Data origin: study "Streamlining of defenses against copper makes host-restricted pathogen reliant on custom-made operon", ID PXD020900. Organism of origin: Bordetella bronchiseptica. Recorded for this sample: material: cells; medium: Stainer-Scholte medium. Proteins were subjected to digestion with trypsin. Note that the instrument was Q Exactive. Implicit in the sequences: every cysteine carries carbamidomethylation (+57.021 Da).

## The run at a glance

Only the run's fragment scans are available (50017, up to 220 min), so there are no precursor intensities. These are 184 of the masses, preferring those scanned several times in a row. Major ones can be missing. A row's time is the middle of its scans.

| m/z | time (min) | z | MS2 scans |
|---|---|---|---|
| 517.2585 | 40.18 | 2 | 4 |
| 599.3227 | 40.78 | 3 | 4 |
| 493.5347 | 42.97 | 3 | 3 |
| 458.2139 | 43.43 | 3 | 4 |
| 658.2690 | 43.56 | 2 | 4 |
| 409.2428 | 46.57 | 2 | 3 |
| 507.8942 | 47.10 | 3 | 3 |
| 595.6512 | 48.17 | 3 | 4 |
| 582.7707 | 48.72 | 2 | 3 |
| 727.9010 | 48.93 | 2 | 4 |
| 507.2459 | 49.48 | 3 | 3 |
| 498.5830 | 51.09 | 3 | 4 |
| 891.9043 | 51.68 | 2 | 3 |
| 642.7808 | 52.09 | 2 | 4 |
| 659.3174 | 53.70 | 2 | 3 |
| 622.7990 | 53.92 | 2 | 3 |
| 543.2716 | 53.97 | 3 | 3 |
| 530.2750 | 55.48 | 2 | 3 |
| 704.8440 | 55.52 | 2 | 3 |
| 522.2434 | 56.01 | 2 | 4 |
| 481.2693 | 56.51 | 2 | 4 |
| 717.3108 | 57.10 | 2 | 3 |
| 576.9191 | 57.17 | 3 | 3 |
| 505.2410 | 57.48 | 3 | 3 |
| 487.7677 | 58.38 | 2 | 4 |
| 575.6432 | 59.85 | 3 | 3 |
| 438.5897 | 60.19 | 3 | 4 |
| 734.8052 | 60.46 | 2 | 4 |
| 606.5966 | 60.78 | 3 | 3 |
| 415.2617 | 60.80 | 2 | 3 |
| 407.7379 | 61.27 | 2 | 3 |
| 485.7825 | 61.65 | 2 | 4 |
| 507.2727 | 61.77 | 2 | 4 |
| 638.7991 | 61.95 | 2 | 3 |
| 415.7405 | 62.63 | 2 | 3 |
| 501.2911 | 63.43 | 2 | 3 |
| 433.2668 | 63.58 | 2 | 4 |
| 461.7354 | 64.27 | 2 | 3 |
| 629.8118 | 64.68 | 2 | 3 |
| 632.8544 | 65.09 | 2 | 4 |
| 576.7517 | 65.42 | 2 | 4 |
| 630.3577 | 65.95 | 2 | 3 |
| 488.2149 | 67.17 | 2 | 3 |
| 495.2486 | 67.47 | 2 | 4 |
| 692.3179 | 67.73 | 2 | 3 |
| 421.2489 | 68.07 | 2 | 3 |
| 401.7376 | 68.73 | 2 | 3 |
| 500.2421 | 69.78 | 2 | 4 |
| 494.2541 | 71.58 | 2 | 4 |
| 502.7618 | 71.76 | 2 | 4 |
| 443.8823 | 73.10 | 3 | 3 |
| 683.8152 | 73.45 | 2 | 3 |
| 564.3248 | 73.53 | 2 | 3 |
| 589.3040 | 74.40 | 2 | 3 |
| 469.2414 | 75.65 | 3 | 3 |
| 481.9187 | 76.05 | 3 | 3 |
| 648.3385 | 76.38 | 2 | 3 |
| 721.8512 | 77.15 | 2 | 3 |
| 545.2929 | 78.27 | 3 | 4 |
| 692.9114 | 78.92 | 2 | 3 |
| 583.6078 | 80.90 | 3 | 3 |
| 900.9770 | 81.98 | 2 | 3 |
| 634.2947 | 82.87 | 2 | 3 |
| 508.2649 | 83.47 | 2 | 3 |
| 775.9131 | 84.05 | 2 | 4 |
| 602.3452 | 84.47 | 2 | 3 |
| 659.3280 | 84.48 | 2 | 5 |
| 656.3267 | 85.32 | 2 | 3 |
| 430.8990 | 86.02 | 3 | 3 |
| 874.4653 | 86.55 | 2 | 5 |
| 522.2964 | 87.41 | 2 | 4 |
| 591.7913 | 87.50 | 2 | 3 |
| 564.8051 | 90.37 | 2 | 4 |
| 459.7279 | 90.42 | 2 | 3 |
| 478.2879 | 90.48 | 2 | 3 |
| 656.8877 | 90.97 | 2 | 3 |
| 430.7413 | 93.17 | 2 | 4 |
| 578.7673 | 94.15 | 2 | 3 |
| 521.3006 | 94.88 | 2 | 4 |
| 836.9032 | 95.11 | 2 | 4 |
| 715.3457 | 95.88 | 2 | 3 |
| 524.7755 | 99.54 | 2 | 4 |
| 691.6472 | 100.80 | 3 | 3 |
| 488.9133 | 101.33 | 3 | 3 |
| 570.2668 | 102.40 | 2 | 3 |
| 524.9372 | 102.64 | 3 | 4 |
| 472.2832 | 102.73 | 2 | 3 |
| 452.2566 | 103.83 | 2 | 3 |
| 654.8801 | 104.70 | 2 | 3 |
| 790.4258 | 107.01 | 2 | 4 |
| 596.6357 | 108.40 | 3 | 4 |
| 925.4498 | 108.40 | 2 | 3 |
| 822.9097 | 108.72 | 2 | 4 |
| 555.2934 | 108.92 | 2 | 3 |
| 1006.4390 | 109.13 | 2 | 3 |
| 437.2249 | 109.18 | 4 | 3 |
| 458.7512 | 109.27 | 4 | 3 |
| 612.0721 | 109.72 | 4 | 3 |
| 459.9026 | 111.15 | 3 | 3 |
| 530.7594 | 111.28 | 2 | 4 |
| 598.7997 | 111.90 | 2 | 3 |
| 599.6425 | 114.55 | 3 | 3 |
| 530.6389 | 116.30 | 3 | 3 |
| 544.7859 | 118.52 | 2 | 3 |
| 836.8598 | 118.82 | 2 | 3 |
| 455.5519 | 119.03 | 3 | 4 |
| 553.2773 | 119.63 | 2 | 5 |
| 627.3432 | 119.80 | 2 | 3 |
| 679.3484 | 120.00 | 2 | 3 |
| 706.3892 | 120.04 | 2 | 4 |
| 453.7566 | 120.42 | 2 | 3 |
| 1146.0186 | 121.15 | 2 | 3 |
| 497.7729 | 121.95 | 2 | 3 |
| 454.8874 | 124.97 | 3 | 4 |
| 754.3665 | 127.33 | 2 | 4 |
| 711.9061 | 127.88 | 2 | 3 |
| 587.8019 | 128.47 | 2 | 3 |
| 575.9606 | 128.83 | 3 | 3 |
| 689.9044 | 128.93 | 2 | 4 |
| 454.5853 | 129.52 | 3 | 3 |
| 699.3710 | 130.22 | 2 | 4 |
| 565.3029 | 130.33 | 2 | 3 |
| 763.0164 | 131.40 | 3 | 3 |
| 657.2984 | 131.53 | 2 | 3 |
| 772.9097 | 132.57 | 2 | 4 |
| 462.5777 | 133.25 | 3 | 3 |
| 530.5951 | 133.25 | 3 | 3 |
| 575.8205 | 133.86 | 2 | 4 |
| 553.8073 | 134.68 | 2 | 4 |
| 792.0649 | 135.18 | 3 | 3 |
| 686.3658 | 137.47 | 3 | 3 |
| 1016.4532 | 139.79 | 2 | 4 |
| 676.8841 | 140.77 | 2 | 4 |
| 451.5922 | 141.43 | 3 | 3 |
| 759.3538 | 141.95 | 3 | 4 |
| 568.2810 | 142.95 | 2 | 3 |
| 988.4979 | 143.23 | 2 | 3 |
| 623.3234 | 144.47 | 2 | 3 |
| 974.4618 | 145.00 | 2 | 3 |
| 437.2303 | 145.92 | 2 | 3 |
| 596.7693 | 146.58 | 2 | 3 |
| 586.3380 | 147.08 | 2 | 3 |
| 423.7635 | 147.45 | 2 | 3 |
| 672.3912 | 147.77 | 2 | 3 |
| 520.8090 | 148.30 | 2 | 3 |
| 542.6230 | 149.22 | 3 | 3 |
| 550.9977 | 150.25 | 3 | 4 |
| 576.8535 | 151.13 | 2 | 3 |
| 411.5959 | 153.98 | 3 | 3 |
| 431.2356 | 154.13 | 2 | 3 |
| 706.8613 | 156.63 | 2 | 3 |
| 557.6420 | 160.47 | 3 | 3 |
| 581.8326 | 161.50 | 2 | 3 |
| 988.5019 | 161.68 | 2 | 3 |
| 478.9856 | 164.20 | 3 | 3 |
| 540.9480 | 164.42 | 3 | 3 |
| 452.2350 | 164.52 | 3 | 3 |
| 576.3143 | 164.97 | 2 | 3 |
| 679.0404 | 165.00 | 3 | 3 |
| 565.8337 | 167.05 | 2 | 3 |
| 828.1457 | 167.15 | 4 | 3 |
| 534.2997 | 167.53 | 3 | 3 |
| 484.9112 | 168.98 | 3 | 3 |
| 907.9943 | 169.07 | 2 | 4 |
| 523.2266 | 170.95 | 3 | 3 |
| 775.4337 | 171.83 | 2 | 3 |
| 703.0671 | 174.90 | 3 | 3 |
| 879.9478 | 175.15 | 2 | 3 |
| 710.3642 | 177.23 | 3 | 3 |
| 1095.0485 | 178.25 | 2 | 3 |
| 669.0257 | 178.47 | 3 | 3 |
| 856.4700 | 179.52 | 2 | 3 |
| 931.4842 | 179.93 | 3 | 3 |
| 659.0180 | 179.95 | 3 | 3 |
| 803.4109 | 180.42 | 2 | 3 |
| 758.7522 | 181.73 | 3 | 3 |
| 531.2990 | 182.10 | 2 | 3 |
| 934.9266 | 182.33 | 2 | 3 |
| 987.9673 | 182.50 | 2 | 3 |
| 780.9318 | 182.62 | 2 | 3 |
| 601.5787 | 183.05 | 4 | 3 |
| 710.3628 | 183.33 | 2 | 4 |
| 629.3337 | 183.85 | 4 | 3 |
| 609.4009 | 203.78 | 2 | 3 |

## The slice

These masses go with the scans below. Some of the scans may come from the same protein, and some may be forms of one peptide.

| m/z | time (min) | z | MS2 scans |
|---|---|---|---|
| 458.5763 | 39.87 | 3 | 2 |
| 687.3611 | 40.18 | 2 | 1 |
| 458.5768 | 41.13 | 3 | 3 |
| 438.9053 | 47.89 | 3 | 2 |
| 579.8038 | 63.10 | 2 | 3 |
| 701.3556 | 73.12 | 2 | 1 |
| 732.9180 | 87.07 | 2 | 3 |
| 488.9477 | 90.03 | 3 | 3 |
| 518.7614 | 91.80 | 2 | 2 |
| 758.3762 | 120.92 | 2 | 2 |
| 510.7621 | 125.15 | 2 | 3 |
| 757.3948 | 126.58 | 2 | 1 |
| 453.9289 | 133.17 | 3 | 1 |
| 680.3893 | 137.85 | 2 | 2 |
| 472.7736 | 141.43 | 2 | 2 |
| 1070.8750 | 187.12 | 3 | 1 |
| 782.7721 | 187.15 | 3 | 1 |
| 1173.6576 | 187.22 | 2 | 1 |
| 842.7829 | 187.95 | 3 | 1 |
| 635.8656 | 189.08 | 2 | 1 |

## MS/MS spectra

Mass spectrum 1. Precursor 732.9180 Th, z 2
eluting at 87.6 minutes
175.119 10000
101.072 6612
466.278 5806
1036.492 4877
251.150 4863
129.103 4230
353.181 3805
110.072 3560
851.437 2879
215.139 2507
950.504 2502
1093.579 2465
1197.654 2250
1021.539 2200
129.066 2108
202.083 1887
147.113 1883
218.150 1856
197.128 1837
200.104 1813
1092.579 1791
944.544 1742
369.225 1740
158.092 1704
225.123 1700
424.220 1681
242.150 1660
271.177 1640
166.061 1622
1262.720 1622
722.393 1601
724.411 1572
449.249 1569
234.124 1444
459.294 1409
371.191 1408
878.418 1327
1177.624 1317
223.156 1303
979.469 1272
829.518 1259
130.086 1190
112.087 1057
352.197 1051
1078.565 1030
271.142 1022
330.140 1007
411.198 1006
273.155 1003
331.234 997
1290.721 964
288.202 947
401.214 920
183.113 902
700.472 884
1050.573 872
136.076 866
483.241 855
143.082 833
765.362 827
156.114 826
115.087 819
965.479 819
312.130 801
Sequence: LHNRDEVTLVLR (prob. 0.99)
Interpreted peaks: y1 (175.119), b2 (251.150), imm(H) (110.072), y10-NH3 (1197.654), y8 (944.544), y1-NH3 (158.092), y2-NH3 (271.177), a11 (1262.720), prec-NH3++ (724.411), b10 (1177.624), a2 (223.156), y7 (829.518), imm(R-NH3) (112.087), b9 (1078.565), b11 (1290.721), y2 (288.202), y6 (700.472), a9 (1050.573), b8++ (483.241), b6 (765.362), b8 (965.479)
Looks chimeric with: ELQAAVEQQPPPR (2+, m/z 731.89): y3 (369.225), b3 (371.191), y4 (466.278), y6 (722.393), y7 (851.437), y8 (950.504), y9 (1021.539), y10 (1092.579)

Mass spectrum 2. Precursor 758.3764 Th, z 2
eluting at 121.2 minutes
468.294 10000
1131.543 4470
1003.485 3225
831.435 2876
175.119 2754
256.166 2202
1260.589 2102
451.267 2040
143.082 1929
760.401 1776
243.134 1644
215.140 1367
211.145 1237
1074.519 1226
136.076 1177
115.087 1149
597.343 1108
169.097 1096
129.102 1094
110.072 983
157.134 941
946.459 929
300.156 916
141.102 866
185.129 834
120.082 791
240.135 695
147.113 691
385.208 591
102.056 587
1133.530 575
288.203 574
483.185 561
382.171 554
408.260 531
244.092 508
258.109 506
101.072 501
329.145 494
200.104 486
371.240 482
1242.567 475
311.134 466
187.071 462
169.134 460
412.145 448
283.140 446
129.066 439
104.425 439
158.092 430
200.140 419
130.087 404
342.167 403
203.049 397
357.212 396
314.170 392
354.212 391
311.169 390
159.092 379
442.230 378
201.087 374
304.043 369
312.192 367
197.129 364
Sequence: AALEGAGDAYEPPVR (prob. 0.99)
Interpreted peaks: y4 (468.294), y11 (1131.543), y9 (1003.485), y7 (831.435), y1 (175.119), b3 (256.166), y12 (1260.589), y4-NH3 (451.267), b2 (143.082), y6 (760.401), internal LE (243.134), internal LE-CO (215.140), y10 (1074.519), imm(Y) (136.076), a2 (115.087), internal AL-CO (157.134), y8 (946.459), internal LEG (300.156), internal AL (185.129), b4 (385.208), imm(E) (102.056), internal AGD (244.092), internal EGA (258.109), internal GA-CO (101.072), y3 (371.240), b13 (1242.567), internal EG (187.071), internal PV-CO (169.134), internal GA (129.066), y1-NH3 (158.092), a4 (357.212), internal ALE (314.170), y3-NH3 (354.212), b5 (442.230), internal PV (197.129)

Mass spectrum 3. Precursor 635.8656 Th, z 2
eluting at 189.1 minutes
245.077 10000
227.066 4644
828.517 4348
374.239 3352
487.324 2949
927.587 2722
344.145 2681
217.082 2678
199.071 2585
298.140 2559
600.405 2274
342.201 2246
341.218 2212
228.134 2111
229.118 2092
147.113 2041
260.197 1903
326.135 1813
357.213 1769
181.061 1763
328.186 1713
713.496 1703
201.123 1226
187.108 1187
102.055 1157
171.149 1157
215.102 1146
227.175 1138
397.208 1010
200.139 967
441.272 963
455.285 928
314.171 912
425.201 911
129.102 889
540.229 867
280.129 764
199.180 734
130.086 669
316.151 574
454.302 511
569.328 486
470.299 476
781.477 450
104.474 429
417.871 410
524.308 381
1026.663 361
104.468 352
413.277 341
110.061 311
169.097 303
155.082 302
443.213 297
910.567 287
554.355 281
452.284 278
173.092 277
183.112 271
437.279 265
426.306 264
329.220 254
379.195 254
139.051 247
Sequence: EDVVDILLNLK (prob. 0.99)
Interpreted peaks: b2 (245.077), b2-H2O (227.066), y7 (828.517), y3 (374.239), y4 (487.324), y8 (927.587), b3 (344.145), a2 (217.082), y5 (600.405), internal DIL (342.201), internal LLN (341.218), internal LN (228.134), internal DI (229.118), y1 (147.113), y2 (260.197), b3-H2O (326.135), y3-NH3 (357.213), internal VDI (328.186), y6 (713.496), internal DI-CO (201.123), internal DV-CO (187.108), a1 (102.055), internal DV (215.102), internal IL (227.175), internal LN-CO (200.139), internal VDIL (441.272), internal DILL (455.285), internal DVV (314.171), b4-H2O (425.201), y1-H2O (129.102), b5-H2O (540.229), internal IL-CO (199.180), y1-NH3 (130.086), a3 (316.151), internal ILLN (454.302), y4-NH3 (470.299), y9 (1026.663), b4 (443.213), y8-NH3 (910.567)

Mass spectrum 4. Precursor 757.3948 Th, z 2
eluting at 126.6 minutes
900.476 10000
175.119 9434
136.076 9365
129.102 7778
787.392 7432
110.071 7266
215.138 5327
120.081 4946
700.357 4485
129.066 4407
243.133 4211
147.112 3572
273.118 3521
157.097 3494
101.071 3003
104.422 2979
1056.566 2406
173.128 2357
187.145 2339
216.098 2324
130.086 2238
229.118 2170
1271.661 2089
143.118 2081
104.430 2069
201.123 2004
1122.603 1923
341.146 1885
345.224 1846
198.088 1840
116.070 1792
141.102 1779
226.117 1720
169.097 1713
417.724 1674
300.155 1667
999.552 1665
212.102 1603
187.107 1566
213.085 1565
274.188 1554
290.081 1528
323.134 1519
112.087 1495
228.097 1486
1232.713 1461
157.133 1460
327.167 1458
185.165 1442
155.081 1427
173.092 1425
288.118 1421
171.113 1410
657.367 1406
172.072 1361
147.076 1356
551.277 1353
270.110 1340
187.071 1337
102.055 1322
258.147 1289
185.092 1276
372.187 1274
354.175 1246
Sequence: IETNGVISPEEAVR (prob. 0.99)
Interpreted peaks: y8 (900.476), y1 (175.119), y7 (787.392), a2 (215.138), y6 (700.357), b2 (243.133), internal TNG (273.118), y10 (1056.566), y12 (1271.661), y3 (345.224), internal EAV (300.155), y9 (999.552), y2 (274.188), imm(R-NH3) (112.087), imm(E) (102.055), internal TNGV (372.187)

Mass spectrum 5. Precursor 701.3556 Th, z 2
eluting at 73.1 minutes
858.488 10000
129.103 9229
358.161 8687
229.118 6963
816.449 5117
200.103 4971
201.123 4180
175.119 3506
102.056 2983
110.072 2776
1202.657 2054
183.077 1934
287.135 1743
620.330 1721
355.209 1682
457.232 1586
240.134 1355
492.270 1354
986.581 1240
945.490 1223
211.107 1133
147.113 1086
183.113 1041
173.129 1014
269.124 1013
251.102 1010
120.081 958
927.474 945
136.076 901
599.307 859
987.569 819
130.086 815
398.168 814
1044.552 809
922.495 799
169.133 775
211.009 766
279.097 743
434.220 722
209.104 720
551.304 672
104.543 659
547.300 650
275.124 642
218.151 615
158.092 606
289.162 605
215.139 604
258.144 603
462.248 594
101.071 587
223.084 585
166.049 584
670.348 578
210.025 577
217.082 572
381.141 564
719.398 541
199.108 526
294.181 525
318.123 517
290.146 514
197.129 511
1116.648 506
Sequence: (fo)-SIEVEPVGAHHAK (prob. 0.85)
Interpreted peaks: y1-H2O (129.103), b3 (358.161), b2 (229.118), y8 (816.449), a2 (201.123), imm(E) (102.056), imm(H) (110.072), y6 (620.330), y3 (355.209), b4 (457.232), y4 (492.270), y9 (945.490), b2-H2O (211.107), y1 (147.113), y9-H2O (927.474), internal PVGAHH (599.307), y1-NH3 (130.086), y10 (1044.552), y2 (218.151), internal PVGAH (462.248), y7 (719.398)

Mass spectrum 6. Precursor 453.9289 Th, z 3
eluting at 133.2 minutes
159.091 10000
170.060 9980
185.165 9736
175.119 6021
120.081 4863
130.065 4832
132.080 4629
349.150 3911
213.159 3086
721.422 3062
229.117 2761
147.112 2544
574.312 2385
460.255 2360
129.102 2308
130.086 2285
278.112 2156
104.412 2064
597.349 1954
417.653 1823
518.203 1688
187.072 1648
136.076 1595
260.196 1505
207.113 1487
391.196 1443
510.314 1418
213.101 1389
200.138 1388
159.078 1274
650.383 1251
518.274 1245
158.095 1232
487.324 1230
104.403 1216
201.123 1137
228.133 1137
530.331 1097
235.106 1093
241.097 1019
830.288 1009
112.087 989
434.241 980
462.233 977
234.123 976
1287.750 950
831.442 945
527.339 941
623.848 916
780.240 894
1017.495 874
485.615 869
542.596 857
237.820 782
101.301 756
Sequence: IVLDASFSPVRR (prob. 0.90)
Interpreted peaks: a2 (185.165), y1 (175.119), imm(F) (120.081), b2 (213.159), y10++ (574.312), y8++ (460.255), y5-NH3 (597.349), y4-NH3 (510.314), imm(R-NH3) (112.087), y7-NH3 (831.442), y4 (527.339), y11++ (623.848)

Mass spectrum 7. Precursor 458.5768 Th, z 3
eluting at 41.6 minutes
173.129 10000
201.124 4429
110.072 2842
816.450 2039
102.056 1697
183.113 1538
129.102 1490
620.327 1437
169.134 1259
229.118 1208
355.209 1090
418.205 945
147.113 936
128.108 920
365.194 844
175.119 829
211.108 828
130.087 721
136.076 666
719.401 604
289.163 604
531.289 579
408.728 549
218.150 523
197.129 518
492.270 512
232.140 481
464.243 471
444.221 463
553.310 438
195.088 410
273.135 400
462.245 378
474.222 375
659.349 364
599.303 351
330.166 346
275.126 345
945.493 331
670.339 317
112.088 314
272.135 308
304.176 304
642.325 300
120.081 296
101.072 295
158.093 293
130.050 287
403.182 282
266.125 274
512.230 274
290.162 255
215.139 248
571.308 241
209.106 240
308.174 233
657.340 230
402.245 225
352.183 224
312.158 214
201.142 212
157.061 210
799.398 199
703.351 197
Against scan 5, the neutral mass is about 27.99 Da lighter. Recurring here: that scan's y1, y2, y3, y4, y6, y7, y8 and y9. Moved by the same mass: scan 5's b2 to 201.124, b3 to 330.166.
Sequence: SIEVEPVGAHHAK (prob. 0.99)
Interpreted peaks: a2 (173.129), b2 (201.124), imm(H) (110.072), y8 (816.450), imm(E) (102.056), b2-H2O (183.113), y1-H2O (129.102), y6 (620.327), internal PV-CO (169.134), internal EV (229.118), y3 (355.209), y1 (147.113), internal EV-H2O (211.108), y1-NH3 (130.087), y7 (719.401), y8++ (408.728), y2 (218.150), internal PV (197.129), y4 (492.270), y9-H2O++ (464.243), internal PVGAH (462.245), internal PVGAHH (599.303), b3 (330.166), internal HH (275.126), y9 (945.493), internal GAHH (403.182), internal GAH (266.125), b3-H2O (312.158)
Looks chimeric with: HGLGM(ox)SDQIENR (3+, m/z 458.21): y1 (175.119), b2 (195.088), y2 (289.163), b3 (308.174), b4 (365.194), y3 (418.205), b5 (512.230), y4 (531.289), y5 (659.349)

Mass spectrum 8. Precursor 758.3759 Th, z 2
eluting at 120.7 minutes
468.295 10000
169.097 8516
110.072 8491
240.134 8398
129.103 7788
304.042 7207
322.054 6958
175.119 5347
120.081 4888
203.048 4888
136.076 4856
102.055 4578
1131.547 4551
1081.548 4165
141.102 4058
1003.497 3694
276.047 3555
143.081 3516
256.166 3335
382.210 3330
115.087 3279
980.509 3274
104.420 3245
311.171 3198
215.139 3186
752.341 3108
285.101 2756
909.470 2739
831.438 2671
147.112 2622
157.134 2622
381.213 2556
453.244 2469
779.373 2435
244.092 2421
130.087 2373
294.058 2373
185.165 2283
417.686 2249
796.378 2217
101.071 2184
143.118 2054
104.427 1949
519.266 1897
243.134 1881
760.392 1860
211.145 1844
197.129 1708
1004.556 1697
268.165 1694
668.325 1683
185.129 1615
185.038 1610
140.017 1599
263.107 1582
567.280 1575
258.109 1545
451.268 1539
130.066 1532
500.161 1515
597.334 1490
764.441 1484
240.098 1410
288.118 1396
Same precursor as scan 2. The peaks in common include that scan's b2, b3, y1, y4, y6, y7, y9 and y11.
Sequence: AALEGAGDAYEPPVR (prob. 0.99)
Interpreted peaks: y4 (468.295), y1 (175.119), imm(Y) (136.076), imm(E) (102.055), y11 (1131.547), y9 (1003.497), b2 (143.081), b3 (256.166), a2 (115.087), y7 (831.438), internal AGD (244.092), y6 (760.392), internal EGA (258.109), y4-NH3 (451.268), y5 (597.334), internal EGA-H2O (240.098)

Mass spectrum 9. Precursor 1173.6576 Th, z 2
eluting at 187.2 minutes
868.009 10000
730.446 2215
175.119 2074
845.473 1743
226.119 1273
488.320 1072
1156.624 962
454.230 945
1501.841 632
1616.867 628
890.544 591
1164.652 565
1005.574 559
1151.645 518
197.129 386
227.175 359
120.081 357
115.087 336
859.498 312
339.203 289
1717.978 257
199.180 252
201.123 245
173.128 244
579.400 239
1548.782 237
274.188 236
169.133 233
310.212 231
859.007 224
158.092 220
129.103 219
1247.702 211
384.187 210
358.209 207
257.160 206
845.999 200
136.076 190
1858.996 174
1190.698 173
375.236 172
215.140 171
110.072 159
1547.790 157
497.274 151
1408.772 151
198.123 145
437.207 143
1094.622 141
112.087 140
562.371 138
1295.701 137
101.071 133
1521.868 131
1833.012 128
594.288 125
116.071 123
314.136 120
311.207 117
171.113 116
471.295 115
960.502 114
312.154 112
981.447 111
Sequence: GTPQIDPVLLRPVDDLELTVR (prob. 0.99)
Interpreted peaks: y15++ (868.009), y6 (730.446), y1 (175.119), y7 (845.473), internal PQ (226.119), y4 (488.320), y10 (1156.624), internal PQID (454.230), b14 (1501.841), b15 (1616.867), prec-H2O++ (1164.652), internal PV (197.129), internal LL (227.175), y15-NH3++ (859.498), internal PQI (339.203), y15-NH3 (1717.978), internal LL-CO (199.180), internal TV (201.123), internal TV-CO (173.128), internal PVLLR (579.400), y2 (274.188), internal PV-CO (169.133), internal PVL (310.212), y15-H2O++ (859.007), y1-NH3 (158.092), b4 (384.187), y3-NH3 (358.209), y2-NH3 (257.160), b17 (1858.996), b11 (1190.698), y3 (375.236), internal LT (215.140), b5 (497.274), y12-NH3 (1408.772), internal PQ-CO (198.123), y19++ (1094.622), imm(R-NH3) (112.087), y11-NH3 (1295.701), imm(Q) (101.071), y13-NH3 (1521.868), y16-NH3 (1833.012), b6-H2O (594.288), y4-NH3 (471.295), y8 (960.502), internal DPV (312.154)

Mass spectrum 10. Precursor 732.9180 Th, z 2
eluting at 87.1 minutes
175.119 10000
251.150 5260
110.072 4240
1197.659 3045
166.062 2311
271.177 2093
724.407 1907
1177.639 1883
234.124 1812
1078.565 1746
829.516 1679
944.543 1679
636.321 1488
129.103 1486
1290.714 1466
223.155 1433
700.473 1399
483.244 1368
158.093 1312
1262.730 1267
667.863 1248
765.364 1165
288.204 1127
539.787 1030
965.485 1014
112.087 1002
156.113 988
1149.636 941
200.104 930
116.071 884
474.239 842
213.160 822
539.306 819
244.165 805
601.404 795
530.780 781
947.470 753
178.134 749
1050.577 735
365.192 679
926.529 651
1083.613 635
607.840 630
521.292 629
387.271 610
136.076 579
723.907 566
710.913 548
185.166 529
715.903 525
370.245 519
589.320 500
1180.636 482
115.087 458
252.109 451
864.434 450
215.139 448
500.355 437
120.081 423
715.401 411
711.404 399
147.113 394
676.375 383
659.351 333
The same precursor as scan 1. Shared peaks include that scan's b9, b10, b11, y1, y2, y6, y7 and y8.
Sequence: LHNRDEVTLVLR (prob. 0.99)
Interpreted peaks: y1 (175.119), b2 (251.150), imm(H) (110.072), y10-NH3 (1197.659), y2-NH3 (271.177), prec-NH3++ (724.407), b10 (1177.639), b9 (1078.565), y7 (829.516), y8 (944.543), b5 (636.321), b11 (1290.714), a2 (223.155), y6 (700.473), b8++ (483.244), y1-NH3 (158.093), a11 (1262.730), y11-NH3++ (667.863), b6 (765.364), y2 (288.204), b9++ (539.787), b8 (965.485), imm(R-NH3) (112.087), a10 (1149.636), b8-H2O++ (474.239), internal LV (213.160), y5 (601.404), b9-H2O++ (530.780), b8-H2O (947.470), b3 (365.192), y8-H2O (926.529), y9-NH3 (1083.613), b4 (521.292), y3 (387.271), prec-H2O++ (723.907), internal LV-CO (185.166), y3-NH3 (370.245), b10++ (589.320), internal HN (252.109), b7 (864.434), internal TL (215.139), y4 (500.355), y11++ (676.375)

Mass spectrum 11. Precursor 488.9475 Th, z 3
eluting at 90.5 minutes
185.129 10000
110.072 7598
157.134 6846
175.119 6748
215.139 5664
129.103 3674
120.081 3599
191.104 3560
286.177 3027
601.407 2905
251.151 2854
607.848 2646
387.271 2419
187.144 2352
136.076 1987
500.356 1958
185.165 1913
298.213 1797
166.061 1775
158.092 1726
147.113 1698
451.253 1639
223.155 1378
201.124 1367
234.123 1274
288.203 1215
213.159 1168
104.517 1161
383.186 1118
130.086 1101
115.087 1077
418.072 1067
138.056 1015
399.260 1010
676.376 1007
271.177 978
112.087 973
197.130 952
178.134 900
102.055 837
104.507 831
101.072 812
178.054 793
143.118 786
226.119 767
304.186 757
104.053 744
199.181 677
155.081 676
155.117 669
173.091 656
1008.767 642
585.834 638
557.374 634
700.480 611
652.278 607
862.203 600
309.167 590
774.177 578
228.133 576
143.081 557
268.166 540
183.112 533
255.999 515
Same neutral mass as scan 1, at another charge, but 3 min later. Recurring here: that scan's b2, y1, y2 and y6.
Sequence: LHNRDEVTLVLR (prob. 0.99)
Interpreted peaks: imm(H) (110.072), y1 (175.119), y5 (601.407), b2 (251.151), y10++ (607.848), y3 (387.271), y4 (500.356), y1-NH3 (158.092), y11+++ (451.253), a2 (223.155), y2 (288.203), b6++ (383.186), y11++ (676.376), y2-NH3 (271.177), imm(R-NH3) (112.087), imm(E) (102.055), y6 (700.480)

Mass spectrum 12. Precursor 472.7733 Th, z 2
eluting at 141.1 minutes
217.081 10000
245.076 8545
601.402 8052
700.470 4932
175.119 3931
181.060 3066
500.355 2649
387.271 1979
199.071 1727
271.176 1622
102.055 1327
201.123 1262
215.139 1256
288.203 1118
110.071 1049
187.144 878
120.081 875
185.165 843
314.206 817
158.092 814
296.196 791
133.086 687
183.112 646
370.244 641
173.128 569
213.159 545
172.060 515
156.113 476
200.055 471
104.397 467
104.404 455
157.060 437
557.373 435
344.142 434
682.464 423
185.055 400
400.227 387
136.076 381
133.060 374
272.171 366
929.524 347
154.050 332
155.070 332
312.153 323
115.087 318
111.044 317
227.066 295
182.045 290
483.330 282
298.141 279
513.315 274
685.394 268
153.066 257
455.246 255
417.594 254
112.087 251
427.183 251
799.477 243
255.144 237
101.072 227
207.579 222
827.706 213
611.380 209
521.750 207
Relative to scan 11, the neutral mass is about 520.29 Da lighter. Shared peaks include that scan's y1, y2, y3, y4, y5 and y6.
Sequence: DEVTLVLR (prob. 0.99)
Interpreted peaks: a2 (217.081), b2 (245.076), y5 (601.402), y6 (700.470), y1 (175.119), y4 (500.355), y3 (387.271), y2-NH3 (271.176), imm(E) (102.055), internal VT (201.123), internal TL (215.139), y2 (288.203), internal TL-CO (187.144), internal LV-CO (185.165), internal VTL (314.206), y1-NH3 (158.092), internal VTL-H2O (296.196), internal VT-H2O (183.112), y3-NH3 (370.244), internal VT-CO (173.128), internal LV (213.159), b3 (344.142), y6-H2O (682.464), b2-H2O (227.066), y4-NH3 (483.330), imm(R-NH3) (112.087), b4-H2O (427.183)
Looks chimeric with: VFTHMLTALQPR (3+, m/z 471.93): y2 (272.171), y3 (400.227), y4 (513.315), y6 (685.394), y8 (929.524)

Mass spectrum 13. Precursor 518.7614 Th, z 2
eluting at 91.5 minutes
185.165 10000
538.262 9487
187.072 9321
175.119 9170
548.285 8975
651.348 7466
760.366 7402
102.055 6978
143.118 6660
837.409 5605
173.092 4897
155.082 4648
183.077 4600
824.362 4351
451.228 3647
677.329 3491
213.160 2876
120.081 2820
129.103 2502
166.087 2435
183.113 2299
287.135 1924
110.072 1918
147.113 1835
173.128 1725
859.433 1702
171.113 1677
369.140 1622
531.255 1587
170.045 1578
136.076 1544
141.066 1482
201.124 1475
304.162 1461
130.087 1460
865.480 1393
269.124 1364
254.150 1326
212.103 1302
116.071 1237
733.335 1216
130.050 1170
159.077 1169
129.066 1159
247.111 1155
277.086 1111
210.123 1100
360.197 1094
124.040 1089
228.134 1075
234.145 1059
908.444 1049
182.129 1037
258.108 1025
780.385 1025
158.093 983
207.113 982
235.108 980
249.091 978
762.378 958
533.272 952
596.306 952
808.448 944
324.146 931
Sequence: IVM(ox)EPFER (prob. 0.99)
Interpreted peaks: a2 (185.165), y1 (175.119), y4 (548.285), y6-CH4SO (760.366), imm(E) (102.055), y6 (824.362), y3 (451.228), y5 (677.329), b2 (213.160), imm(F) (120.081), y2-NH3 (287.135), y7-CH4SO (859.433), y4-NH3 (531.255), y2 (304.162), b3 (360.197), y1-NH3 (158.093)
Looks chimeric with: EAGELSFER (2+, m/z 519.25): b3 (258.108), y4 (538.262), y5 (651.348), y6 (780.385), y7 (837.409), y8 (908.444)

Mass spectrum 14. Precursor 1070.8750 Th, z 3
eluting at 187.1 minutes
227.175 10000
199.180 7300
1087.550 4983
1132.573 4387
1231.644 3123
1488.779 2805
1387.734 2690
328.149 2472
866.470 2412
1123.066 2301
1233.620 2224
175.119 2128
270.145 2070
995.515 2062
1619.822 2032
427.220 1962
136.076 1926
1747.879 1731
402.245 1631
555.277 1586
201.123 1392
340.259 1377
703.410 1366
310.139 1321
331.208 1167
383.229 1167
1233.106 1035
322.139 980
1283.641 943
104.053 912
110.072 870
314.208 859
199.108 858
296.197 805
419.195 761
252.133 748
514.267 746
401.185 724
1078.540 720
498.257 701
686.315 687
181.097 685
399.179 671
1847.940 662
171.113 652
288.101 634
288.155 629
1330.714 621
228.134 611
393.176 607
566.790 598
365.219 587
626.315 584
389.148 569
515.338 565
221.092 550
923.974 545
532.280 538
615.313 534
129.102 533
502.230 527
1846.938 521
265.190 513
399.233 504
Sequence: ILLSSMTGYAPTEVQMTGVVHEYSTIAGVR (prob. 0.99)
Interpreted peaks: b2 (227.175), a2 (199.180), y20++ (1087.550), y10 (1132.573), y11 (1231.644), y14 (1488.779), y13 (1387.734), internal PTE (328.149), y8 (866.470), y21++ (1123.066), y1 (175.119), internal APT (270.145), y9 (995.515), y15 (1619.822), internal PTEV (427.220), imm(Y) (136.076), y16 (1747.879), y4 (402.245), internal PTEVQ (555.277), internal LS (201.123), b3 (340.259), y7 (703.410), internal PTE-H2O (310.139), y3 (331.208), y23++ (1233.106), internal TGY (322.139), y24++ (1283.641), imm(M) (104.053), imm(H) (110.072), internal LLS (314.208), internal PT (199.108), internal LLS-H2O (296.197), internal LSSM (419.195), internal APT-H2O (252.133), y20-H2O++ (1078.540), y9++ (498.257), internal PTEVQM (686.315), internal PT-H2O (181.097), y17 iso1 (1847.940), internal PT-CO (171.113), internal LSS (288.155), y12 (1330.714), internal VQ (228.134), internal TGYA (393.176), y10++ (566.790), internal GY (221.092), y17++ (923.974), y17 (1846.938)

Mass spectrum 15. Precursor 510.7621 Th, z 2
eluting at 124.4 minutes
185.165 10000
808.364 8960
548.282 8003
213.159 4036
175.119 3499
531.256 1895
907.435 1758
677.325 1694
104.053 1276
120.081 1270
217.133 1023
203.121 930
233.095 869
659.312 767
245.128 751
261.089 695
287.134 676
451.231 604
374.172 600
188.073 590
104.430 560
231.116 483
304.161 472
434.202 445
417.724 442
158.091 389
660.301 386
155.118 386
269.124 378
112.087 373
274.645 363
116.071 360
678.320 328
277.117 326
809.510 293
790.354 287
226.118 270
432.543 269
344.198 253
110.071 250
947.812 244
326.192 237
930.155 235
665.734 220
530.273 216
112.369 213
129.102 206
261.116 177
Relative to scan 13, the neutral mass is about 16.00 Da lighter. Shared peaks include scan 13's b2, y1, y2, y3, y4 and y5. Shifted by that mass: that scan's b3 to 344.198, y6 to 808.364.
Sequence: IVMEPFER (prob. 0.99)
Interpreted peaks: a2 (185.165), y6 (808.364), y4 (548.282), b2 (213.159), y1 (175.119), y4-NH3 (531.256), y7 (907.435), y5 (677.325), imm(M) (104.053), imm(F) (120.081), internal PF-CO (217.133), internal VM-CO (203.121), internal ME-CO (233.095), y5-H2O (659.312), internal PF (245.128), internal ME (261.089), y2-NH3 (287.134), y3 (451.231), internal EPF (374.172), internal VM (231.116), y2 (304.161), y3-NH3 (434.202), y1-NH3 (158.091), y5-NH3 (660.301), imm(R-NH3) (112.087), y4++ (274.645), internal FE (277.117), y6-H2O (790.354), b3 (344.198), b3-H2O (326.192), y4-H2O (530.273)

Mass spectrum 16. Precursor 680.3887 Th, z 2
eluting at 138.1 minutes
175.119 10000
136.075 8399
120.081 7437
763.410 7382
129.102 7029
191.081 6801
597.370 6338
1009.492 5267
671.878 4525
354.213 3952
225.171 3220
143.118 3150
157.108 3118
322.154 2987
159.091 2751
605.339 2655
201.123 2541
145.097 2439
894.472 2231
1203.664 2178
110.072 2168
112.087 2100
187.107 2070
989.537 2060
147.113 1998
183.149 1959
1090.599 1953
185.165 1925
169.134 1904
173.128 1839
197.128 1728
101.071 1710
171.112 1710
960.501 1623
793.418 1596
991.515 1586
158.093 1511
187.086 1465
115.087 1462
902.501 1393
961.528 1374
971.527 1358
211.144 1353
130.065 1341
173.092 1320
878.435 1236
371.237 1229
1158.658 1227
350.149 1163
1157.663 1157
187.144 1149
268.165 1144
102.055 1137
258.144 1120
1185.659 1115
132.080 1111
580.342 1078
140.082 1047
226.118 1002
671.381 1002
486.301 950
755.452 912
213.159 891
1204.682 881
Sequence: RIVLDASFSPVR (prob. 0.99)
Interpreted peaks: y1 (175.119), imm(F) (120.081), y7 (763.410), b5 (597.370), prec-NH3++ (671.878), y3-NH3 (354.213), y1-H2O (157.108), y5 (605.339), y11 (1203.664), imm(R-NH3) (112.087), b9 (989.537), y10 (1090.599), y9 (991.515), y1-NH3 (158.093), b8 (902.501), b9-H2O (971.527), y8 (878.435), y3 (371.237), a11 iso1 (1158.658), a11 (1157.663), b11 (1185.659), b5-NH3 (580.342), prec-H2O++ (671.381)

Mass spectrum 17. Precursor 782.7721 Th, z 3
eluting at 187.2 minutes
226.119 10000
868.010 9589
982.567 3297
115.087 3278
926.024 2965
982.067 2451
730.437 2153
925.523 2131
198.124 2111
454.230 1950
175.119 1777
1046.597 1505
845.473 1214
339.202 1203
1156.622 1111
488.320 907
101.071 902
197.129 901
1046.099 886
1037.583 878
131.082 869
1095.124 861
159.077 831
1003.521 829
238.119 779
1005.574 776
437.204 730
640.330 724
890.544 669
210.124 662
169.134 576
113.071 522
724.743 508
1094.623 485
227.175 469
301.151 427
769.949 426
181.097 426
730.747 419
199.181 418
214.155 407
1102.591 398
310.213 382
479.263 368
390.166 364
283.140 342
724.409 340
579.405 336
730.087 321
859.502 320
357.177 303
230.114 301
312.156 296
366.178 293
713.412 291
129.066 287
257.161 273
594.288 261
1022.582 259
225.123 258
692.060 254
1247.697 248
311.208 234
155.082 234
The same neutral mass as scan 9, at another charge and at about the same time. Recurring here: scan 9's y1, y4, y7, y10, y15++ and y19++.
Sequence: GTPQIDPVLLRPVDDLELTVR (prob. 0.99)
Interpreted peaks: y15++ (868.010), y17++ iso1 (982.567), y16++ iso1 (926.024), y17++ (982.067), y16++ (925.523), internal PQID (454.230), y1 (175.119), y18++ iso1 (1046.597), y7 (845.473), internal PQI (339.202), y10 (1156.622), y4 (488.320), imm(Q) (101.071), y18++ (1046.099), y18-NH3++ (1037.583), a2 (131.082), y19++ iso1 (1095.124), b2 (159.077), b3-H2O (238.119), y19++ (1094.623), y13++ (769.949), internal PVL (310.213), b5-H2O (479.263), y19+++ (730.087), y15-NH3++ (859.502), internal QID (357.177), internal DPV (312.156), b4-H2O (366.178), y12++ (713.412), y2-NH3 (257.161), b6-H2O (594.288)

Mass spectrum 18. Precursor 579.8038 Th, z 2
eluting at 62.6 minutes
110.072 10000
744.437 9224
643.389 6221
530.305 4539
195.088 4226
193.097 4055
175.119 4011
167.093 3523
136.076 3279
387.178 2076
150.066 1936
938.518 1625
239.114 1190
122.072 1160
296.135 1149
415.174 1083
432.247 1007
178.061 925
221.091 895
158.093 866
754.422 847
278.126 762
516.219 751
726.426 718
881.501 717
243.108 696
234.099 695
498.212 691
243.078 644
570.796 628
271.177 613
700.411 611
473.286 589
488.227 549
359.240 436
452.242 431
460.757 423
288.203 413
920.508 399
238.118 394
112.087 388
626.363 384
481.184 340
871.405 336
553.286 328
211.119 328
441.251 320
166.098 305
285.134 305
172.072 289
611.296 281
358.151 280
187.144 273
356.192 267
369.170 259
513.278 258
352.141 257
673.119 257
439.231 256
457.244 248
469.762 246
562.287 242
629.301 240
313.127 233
Sequence: GYGHTLGNALR (prob. 0.99)
Interpreted peaks: imm(H) (110.072), y7 (744.437), y6 (643.389), y5 (530.305), internal GH (195.088), a2 (193.097), y1 (175.119), internal GH-CO (167.093), imm(Y) (136.076), a4 (387.178), y9 (938.518), internal HT (239.114), internal GHT (296.135), b4 (415.174), y8-H2O++ (432.247), b2 (221.091), y1-NH3 (158.093), internal GHT-H2O (278.126), b5 (516.219), y7-H2O (726.426), y8 (881.501), internal GNA (243.108), b5-H2O (498.212), prec-H2O++ (570.796), y2-NH3 (271.177), y4 (473.286), a5 (488.227), y3 (359.240), y9-H2O++ (460.757), y2 (288.203), y9-H2O (920.508), imm(R-NH3) (112.087), y6-NH3 (626.363), b9 (871.405), internal HT-CO (211.119), y8++ (441.251), internal GN (172.072), b6-H2O (611.296), internal YGH (358.151), internal LGNA (356.192), y5-NH3 (513.278), y9++ (469.762), b6 (629.301)

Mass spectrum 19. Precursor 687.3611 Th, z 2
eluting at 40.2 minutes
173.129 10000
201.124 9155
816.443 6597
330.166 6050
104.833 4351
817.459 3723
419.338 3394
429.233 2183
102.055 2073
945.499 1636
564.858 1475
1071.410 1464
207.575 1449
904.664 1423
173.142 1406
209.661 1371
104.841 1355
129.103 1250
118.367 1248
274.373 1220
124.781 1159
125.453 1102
Same neutral mass as scan 7, at another charge. Shared peaks include that scan's b2, b3, y8 and y9.
Sequence: SIEVEPVGAHHAK (prob. 0.90)
Interpreted peaks: a2 (173.129), b2 (201.124), y8 (816.443), b3 (330.166), b4 (429.233), imm(E) (102.055), y9 (945.499), y1-H2O (129.103)

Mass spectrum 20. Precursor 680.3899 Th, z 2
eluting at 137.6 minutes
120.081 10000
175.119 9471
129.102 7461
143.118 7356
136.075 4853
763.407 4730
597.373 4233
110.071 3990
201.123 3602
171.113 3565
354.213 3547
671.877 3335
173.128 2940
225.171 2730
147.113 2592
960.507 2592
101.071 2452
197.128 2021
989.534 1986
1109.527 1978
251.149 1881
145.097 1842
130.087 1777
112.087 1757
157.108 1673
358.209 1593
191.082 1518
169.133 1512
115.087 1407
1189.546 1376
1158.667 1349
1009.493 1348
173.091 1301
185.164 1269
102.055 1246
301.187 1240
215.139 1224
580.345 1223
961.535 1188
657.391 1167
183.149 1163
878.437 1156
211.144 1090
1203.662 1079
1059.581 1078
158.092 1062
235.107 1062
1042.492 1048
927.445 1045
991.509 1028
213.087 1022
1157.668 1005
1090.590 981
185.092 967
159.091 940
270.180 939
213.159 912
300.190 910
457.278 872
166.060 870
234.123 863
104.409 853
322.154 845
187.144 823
Same precursor as scan 16. Shared peaks include that scan's b5, b9, y1, y7, y8, y9, y10 and y11.
Sequence: RIVLDASFSPVR (prob. 0.99)
Interpreted peaks: imm(F) (120.081), y1 (175.119), y7 (763.407), b5 (597.373), y3-NH3 (354.213), prec-NH3++ (671.877), b9 (989.534), imm(R-NH3) (112.087), y1-H2O (157.108), b5-NH3 (580.345), y8 (878.437), y11 (1203.662), y1-NH3 (158.092), y9 (991.509), y10 (1090.590)

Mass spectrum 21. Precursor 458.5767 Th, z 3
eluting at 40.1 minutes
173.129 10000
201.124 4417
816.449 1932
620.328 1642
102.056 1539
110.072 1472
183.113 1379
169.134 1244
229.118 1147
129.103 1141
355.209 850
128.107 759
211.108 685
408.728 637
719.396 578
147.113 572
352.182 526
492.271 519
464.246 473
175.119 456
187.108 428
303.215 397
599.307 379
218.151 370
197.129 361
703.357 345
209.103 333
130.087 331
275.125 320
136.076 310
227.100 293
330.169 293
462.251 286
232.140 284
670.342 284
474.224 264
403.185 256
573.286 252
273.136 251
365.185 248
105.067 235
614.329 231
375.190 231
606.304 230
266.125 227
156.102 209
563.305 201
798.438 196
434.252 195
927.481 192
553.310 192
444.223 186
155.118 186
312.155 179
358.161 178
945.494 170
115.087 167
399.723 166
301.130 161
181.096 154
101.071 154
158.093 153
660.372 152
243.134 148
Same precursor as scan 7, but 2 min earlier. Shared peaks include that scan's y2, y3, y4, y6, y7, y8, y8++ and y9.
Sequence: SIEVEPVGAHHAK (prob. 0.99)
Interpreted peaks: a2 (173.129), b2 (201.124), y8 (816.449), y6 (620.328), imm(E) (102.056), imm(H) (110.072), b2-H2O (183.113), internal PV-CO (169.134), internal EV (229.118), y1-H2O (129.103), y3 (355.209), internal EV-H2O (211.108), y8++ (408.728), y7 (719.396), y1 (147.113), y4 (492.271), y9-H2O++ (464.246), internal PVGAHH (599.307), y2 (218.151), internal PV (197.129), internal AH (209.103), y1-NH3 (130.087), internal HH (275.125), b3 (330.169), internal GAHH (403.185), internal GAH (266.125), y5 (563.305), y9-H2O (927.481), b3-H2O (312.155), internal EVE (358.161), y9 (945.494), internal IE (243.134)

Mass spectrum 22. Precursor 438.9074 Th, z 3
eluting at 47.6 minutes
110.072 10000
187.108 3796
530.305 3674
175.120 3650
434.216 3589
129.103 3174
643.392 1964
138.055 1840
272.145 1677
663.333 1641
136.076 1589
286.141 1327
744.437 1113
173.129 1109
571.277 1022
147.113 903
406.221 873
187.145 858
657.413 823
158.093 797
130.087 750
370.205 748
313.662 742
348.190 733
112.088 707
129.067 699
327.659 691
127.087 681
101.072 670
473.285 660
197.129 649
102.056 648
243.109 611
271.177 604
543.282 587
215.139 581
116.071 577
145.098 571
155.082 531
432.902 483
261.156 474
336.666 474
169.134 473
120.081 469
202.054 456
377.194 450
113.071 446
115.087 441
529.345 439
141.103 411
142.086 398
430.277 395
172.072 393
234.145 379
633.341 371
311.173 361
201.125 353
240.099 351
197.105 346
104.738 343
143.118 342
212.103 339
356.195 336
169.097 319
Against scan 18, the neutral mass is about 156.11 Da heavier. Shared peaks include that scan's y1, y4, y5, y6 and y7. Shifted by that mass: that scan's b2 to 377.194 (b3 here), b4 to 571.277 (b5 here).
Sequence: RGYGHTLGNALR (prob. 0.99)
Interpreted peaks: imm(H) (110.072), y5 (530.305), y1 (175.120), b4 (434.216), y6 (643.392), imm(Y) (136.076), b5++ (286.141), y7 (744.437), b5 (571.277), a4 (406.221), internal TL-CO (187.145), y1-NH3 (158.093), imm(R-NH3) (112.088), b6-H2O++ (327.659), y4 (473.285), internal TL-H2O (197.129), internal GNA (243.109), y2-NH3 (271.177), a5 (543.282), internal TL (215.139), prec-H2O+++ (432.902), b6++ (336.666), b3 (377.194), internal GN (172.072), b2-NH3 (197.105), internal LGNA (356.195)

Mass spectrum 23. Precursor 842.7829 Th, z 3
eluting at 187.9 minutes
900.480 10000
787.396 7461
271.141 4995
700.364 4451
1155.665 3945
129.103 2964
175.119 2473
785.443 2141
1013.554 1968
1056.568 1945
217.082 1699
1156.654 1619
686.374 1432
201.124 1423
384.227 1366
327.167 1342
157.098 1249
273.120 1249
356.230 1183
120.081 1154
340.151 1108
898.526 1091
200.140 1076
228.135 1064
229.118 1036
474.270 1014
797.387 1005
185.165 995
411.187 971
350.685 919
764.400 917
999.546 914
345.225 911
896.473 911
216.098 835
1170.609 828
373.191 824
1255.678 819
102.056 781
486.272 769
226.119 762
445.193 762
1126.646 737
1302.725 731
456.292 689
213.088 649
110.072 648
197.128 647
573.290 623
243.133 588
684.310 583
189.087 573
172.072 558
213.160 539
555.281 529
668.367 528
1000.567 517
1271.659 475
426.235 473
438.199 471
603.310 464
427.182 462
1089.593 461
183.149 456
Against scan 4, the neutral mass is about 1012.55 Da heavier. Shared peaks include that scan's y1, y3, y6, y7, y8, y9, y10 and y12. Shifted by that mass: that scan's b2 to 1255.678 (b11 here).
Sequence: TDLDKLVLDIETNGVISPEEAVR (prob. 0.99)
Interpreted peaks: y8 (900.480), y7 (787.396), internal NGV (271.141), y6 (700.364), internal GV-CO (129.103), y1 (175.119), b7 (785.443), b9 (1013.554), y10 (1056.568), b2 (217.082), b6 (686.374), internal IS (201.124), internal NGVI (384.227), internal GV (157.098), internal TNG (273.120), b8 (898.526), internal DL (229.118), y4 (474.270), internal LV-CO (185.165), y6++ (350.685), b14++ (764.400), y9 (999.546), y3 (345.225), internal TN (216.098), y11 (1170.609), b11 (1255.678), imm(E) (102.056), b4 (445.193), b10 (1126.646), b5 (573.290), internal IE (243.133), a2 (189.087), internal NG (172.072), internal LV (213.160), b5-H2O (555.281), b6-H2O (668.367), y12 (1271.659), y5 (603.310), b4-H2O (427.182)

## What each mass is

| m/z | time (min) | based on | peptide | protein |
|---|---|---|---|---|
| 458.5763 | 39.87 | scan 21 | SIEVEPVGAHHAK | rpoA |
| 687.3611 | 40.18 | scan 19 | SIEVEPVGAHHAK | rpoA |
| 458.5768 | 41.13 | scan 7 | SIEVEPVGAHHAK | rpoA |
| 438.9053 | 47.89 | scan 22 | RGYGHTLGNALR | rpoA |
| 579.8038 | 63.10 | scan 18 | GYGHTLGNALR | rpoA |
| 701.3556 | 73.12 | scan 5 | (fo)-SIEVEPVGAHHAK | rpoA |
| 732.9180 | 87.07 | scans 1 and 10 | LHNRDEVTLVLR | rpoA |
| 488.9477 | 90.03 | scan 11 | LHNRDEVTLVLR | rpoA |
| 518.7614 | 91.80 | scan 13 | IVM(ox)EPFER | rpoA |
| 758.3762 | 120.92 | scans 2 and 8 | AALEGAGDAYEPPVR | rpoA |
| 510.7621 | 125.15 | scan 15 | IVMEPFER | rpoA |
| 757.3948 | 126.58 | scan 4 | IETNGVISPEEAVR | rpoA |
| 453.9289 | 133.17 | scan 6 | IVLDASFSPVRR | rpoA |
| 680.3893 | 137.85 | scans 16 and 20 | RIVLDASFSPVR | rpoA |
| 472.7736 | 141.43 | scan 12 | DEVTLVLR | rpoA |
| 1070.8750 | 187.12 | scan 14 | ILLSSMTGYAPTEVQMTGVVHEYSTIAGVR | rpoA |
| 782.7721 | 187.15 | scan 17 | GTPQIDPVLLRPVDDLELTVR | rpoA |
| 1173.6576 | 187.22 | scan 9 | GTPQIDPVLLRPVDDLELTVR | rpoA |
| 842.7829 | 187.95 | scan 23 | TDLDKLVLDIETNGVISPEEAVR | rpoA |
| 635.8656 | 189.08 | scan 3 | EDVVDILLNLK | rpoA |

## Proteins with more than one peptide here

- Scans 1, 2, 3, 4, 5, 6, 7, 8, 9, 10, 11, 12, 13, 14, 15, 16, 17, 18, 19, 20, 21, 22 and 23: 14 peptides of DNA-directed RNA polymerase subunit alpha (rpoA, P0A4E6). These scans cover residues 11-42, 44-84, 90-101, 167-179, 193-215 and 229-264 of its 328 residues.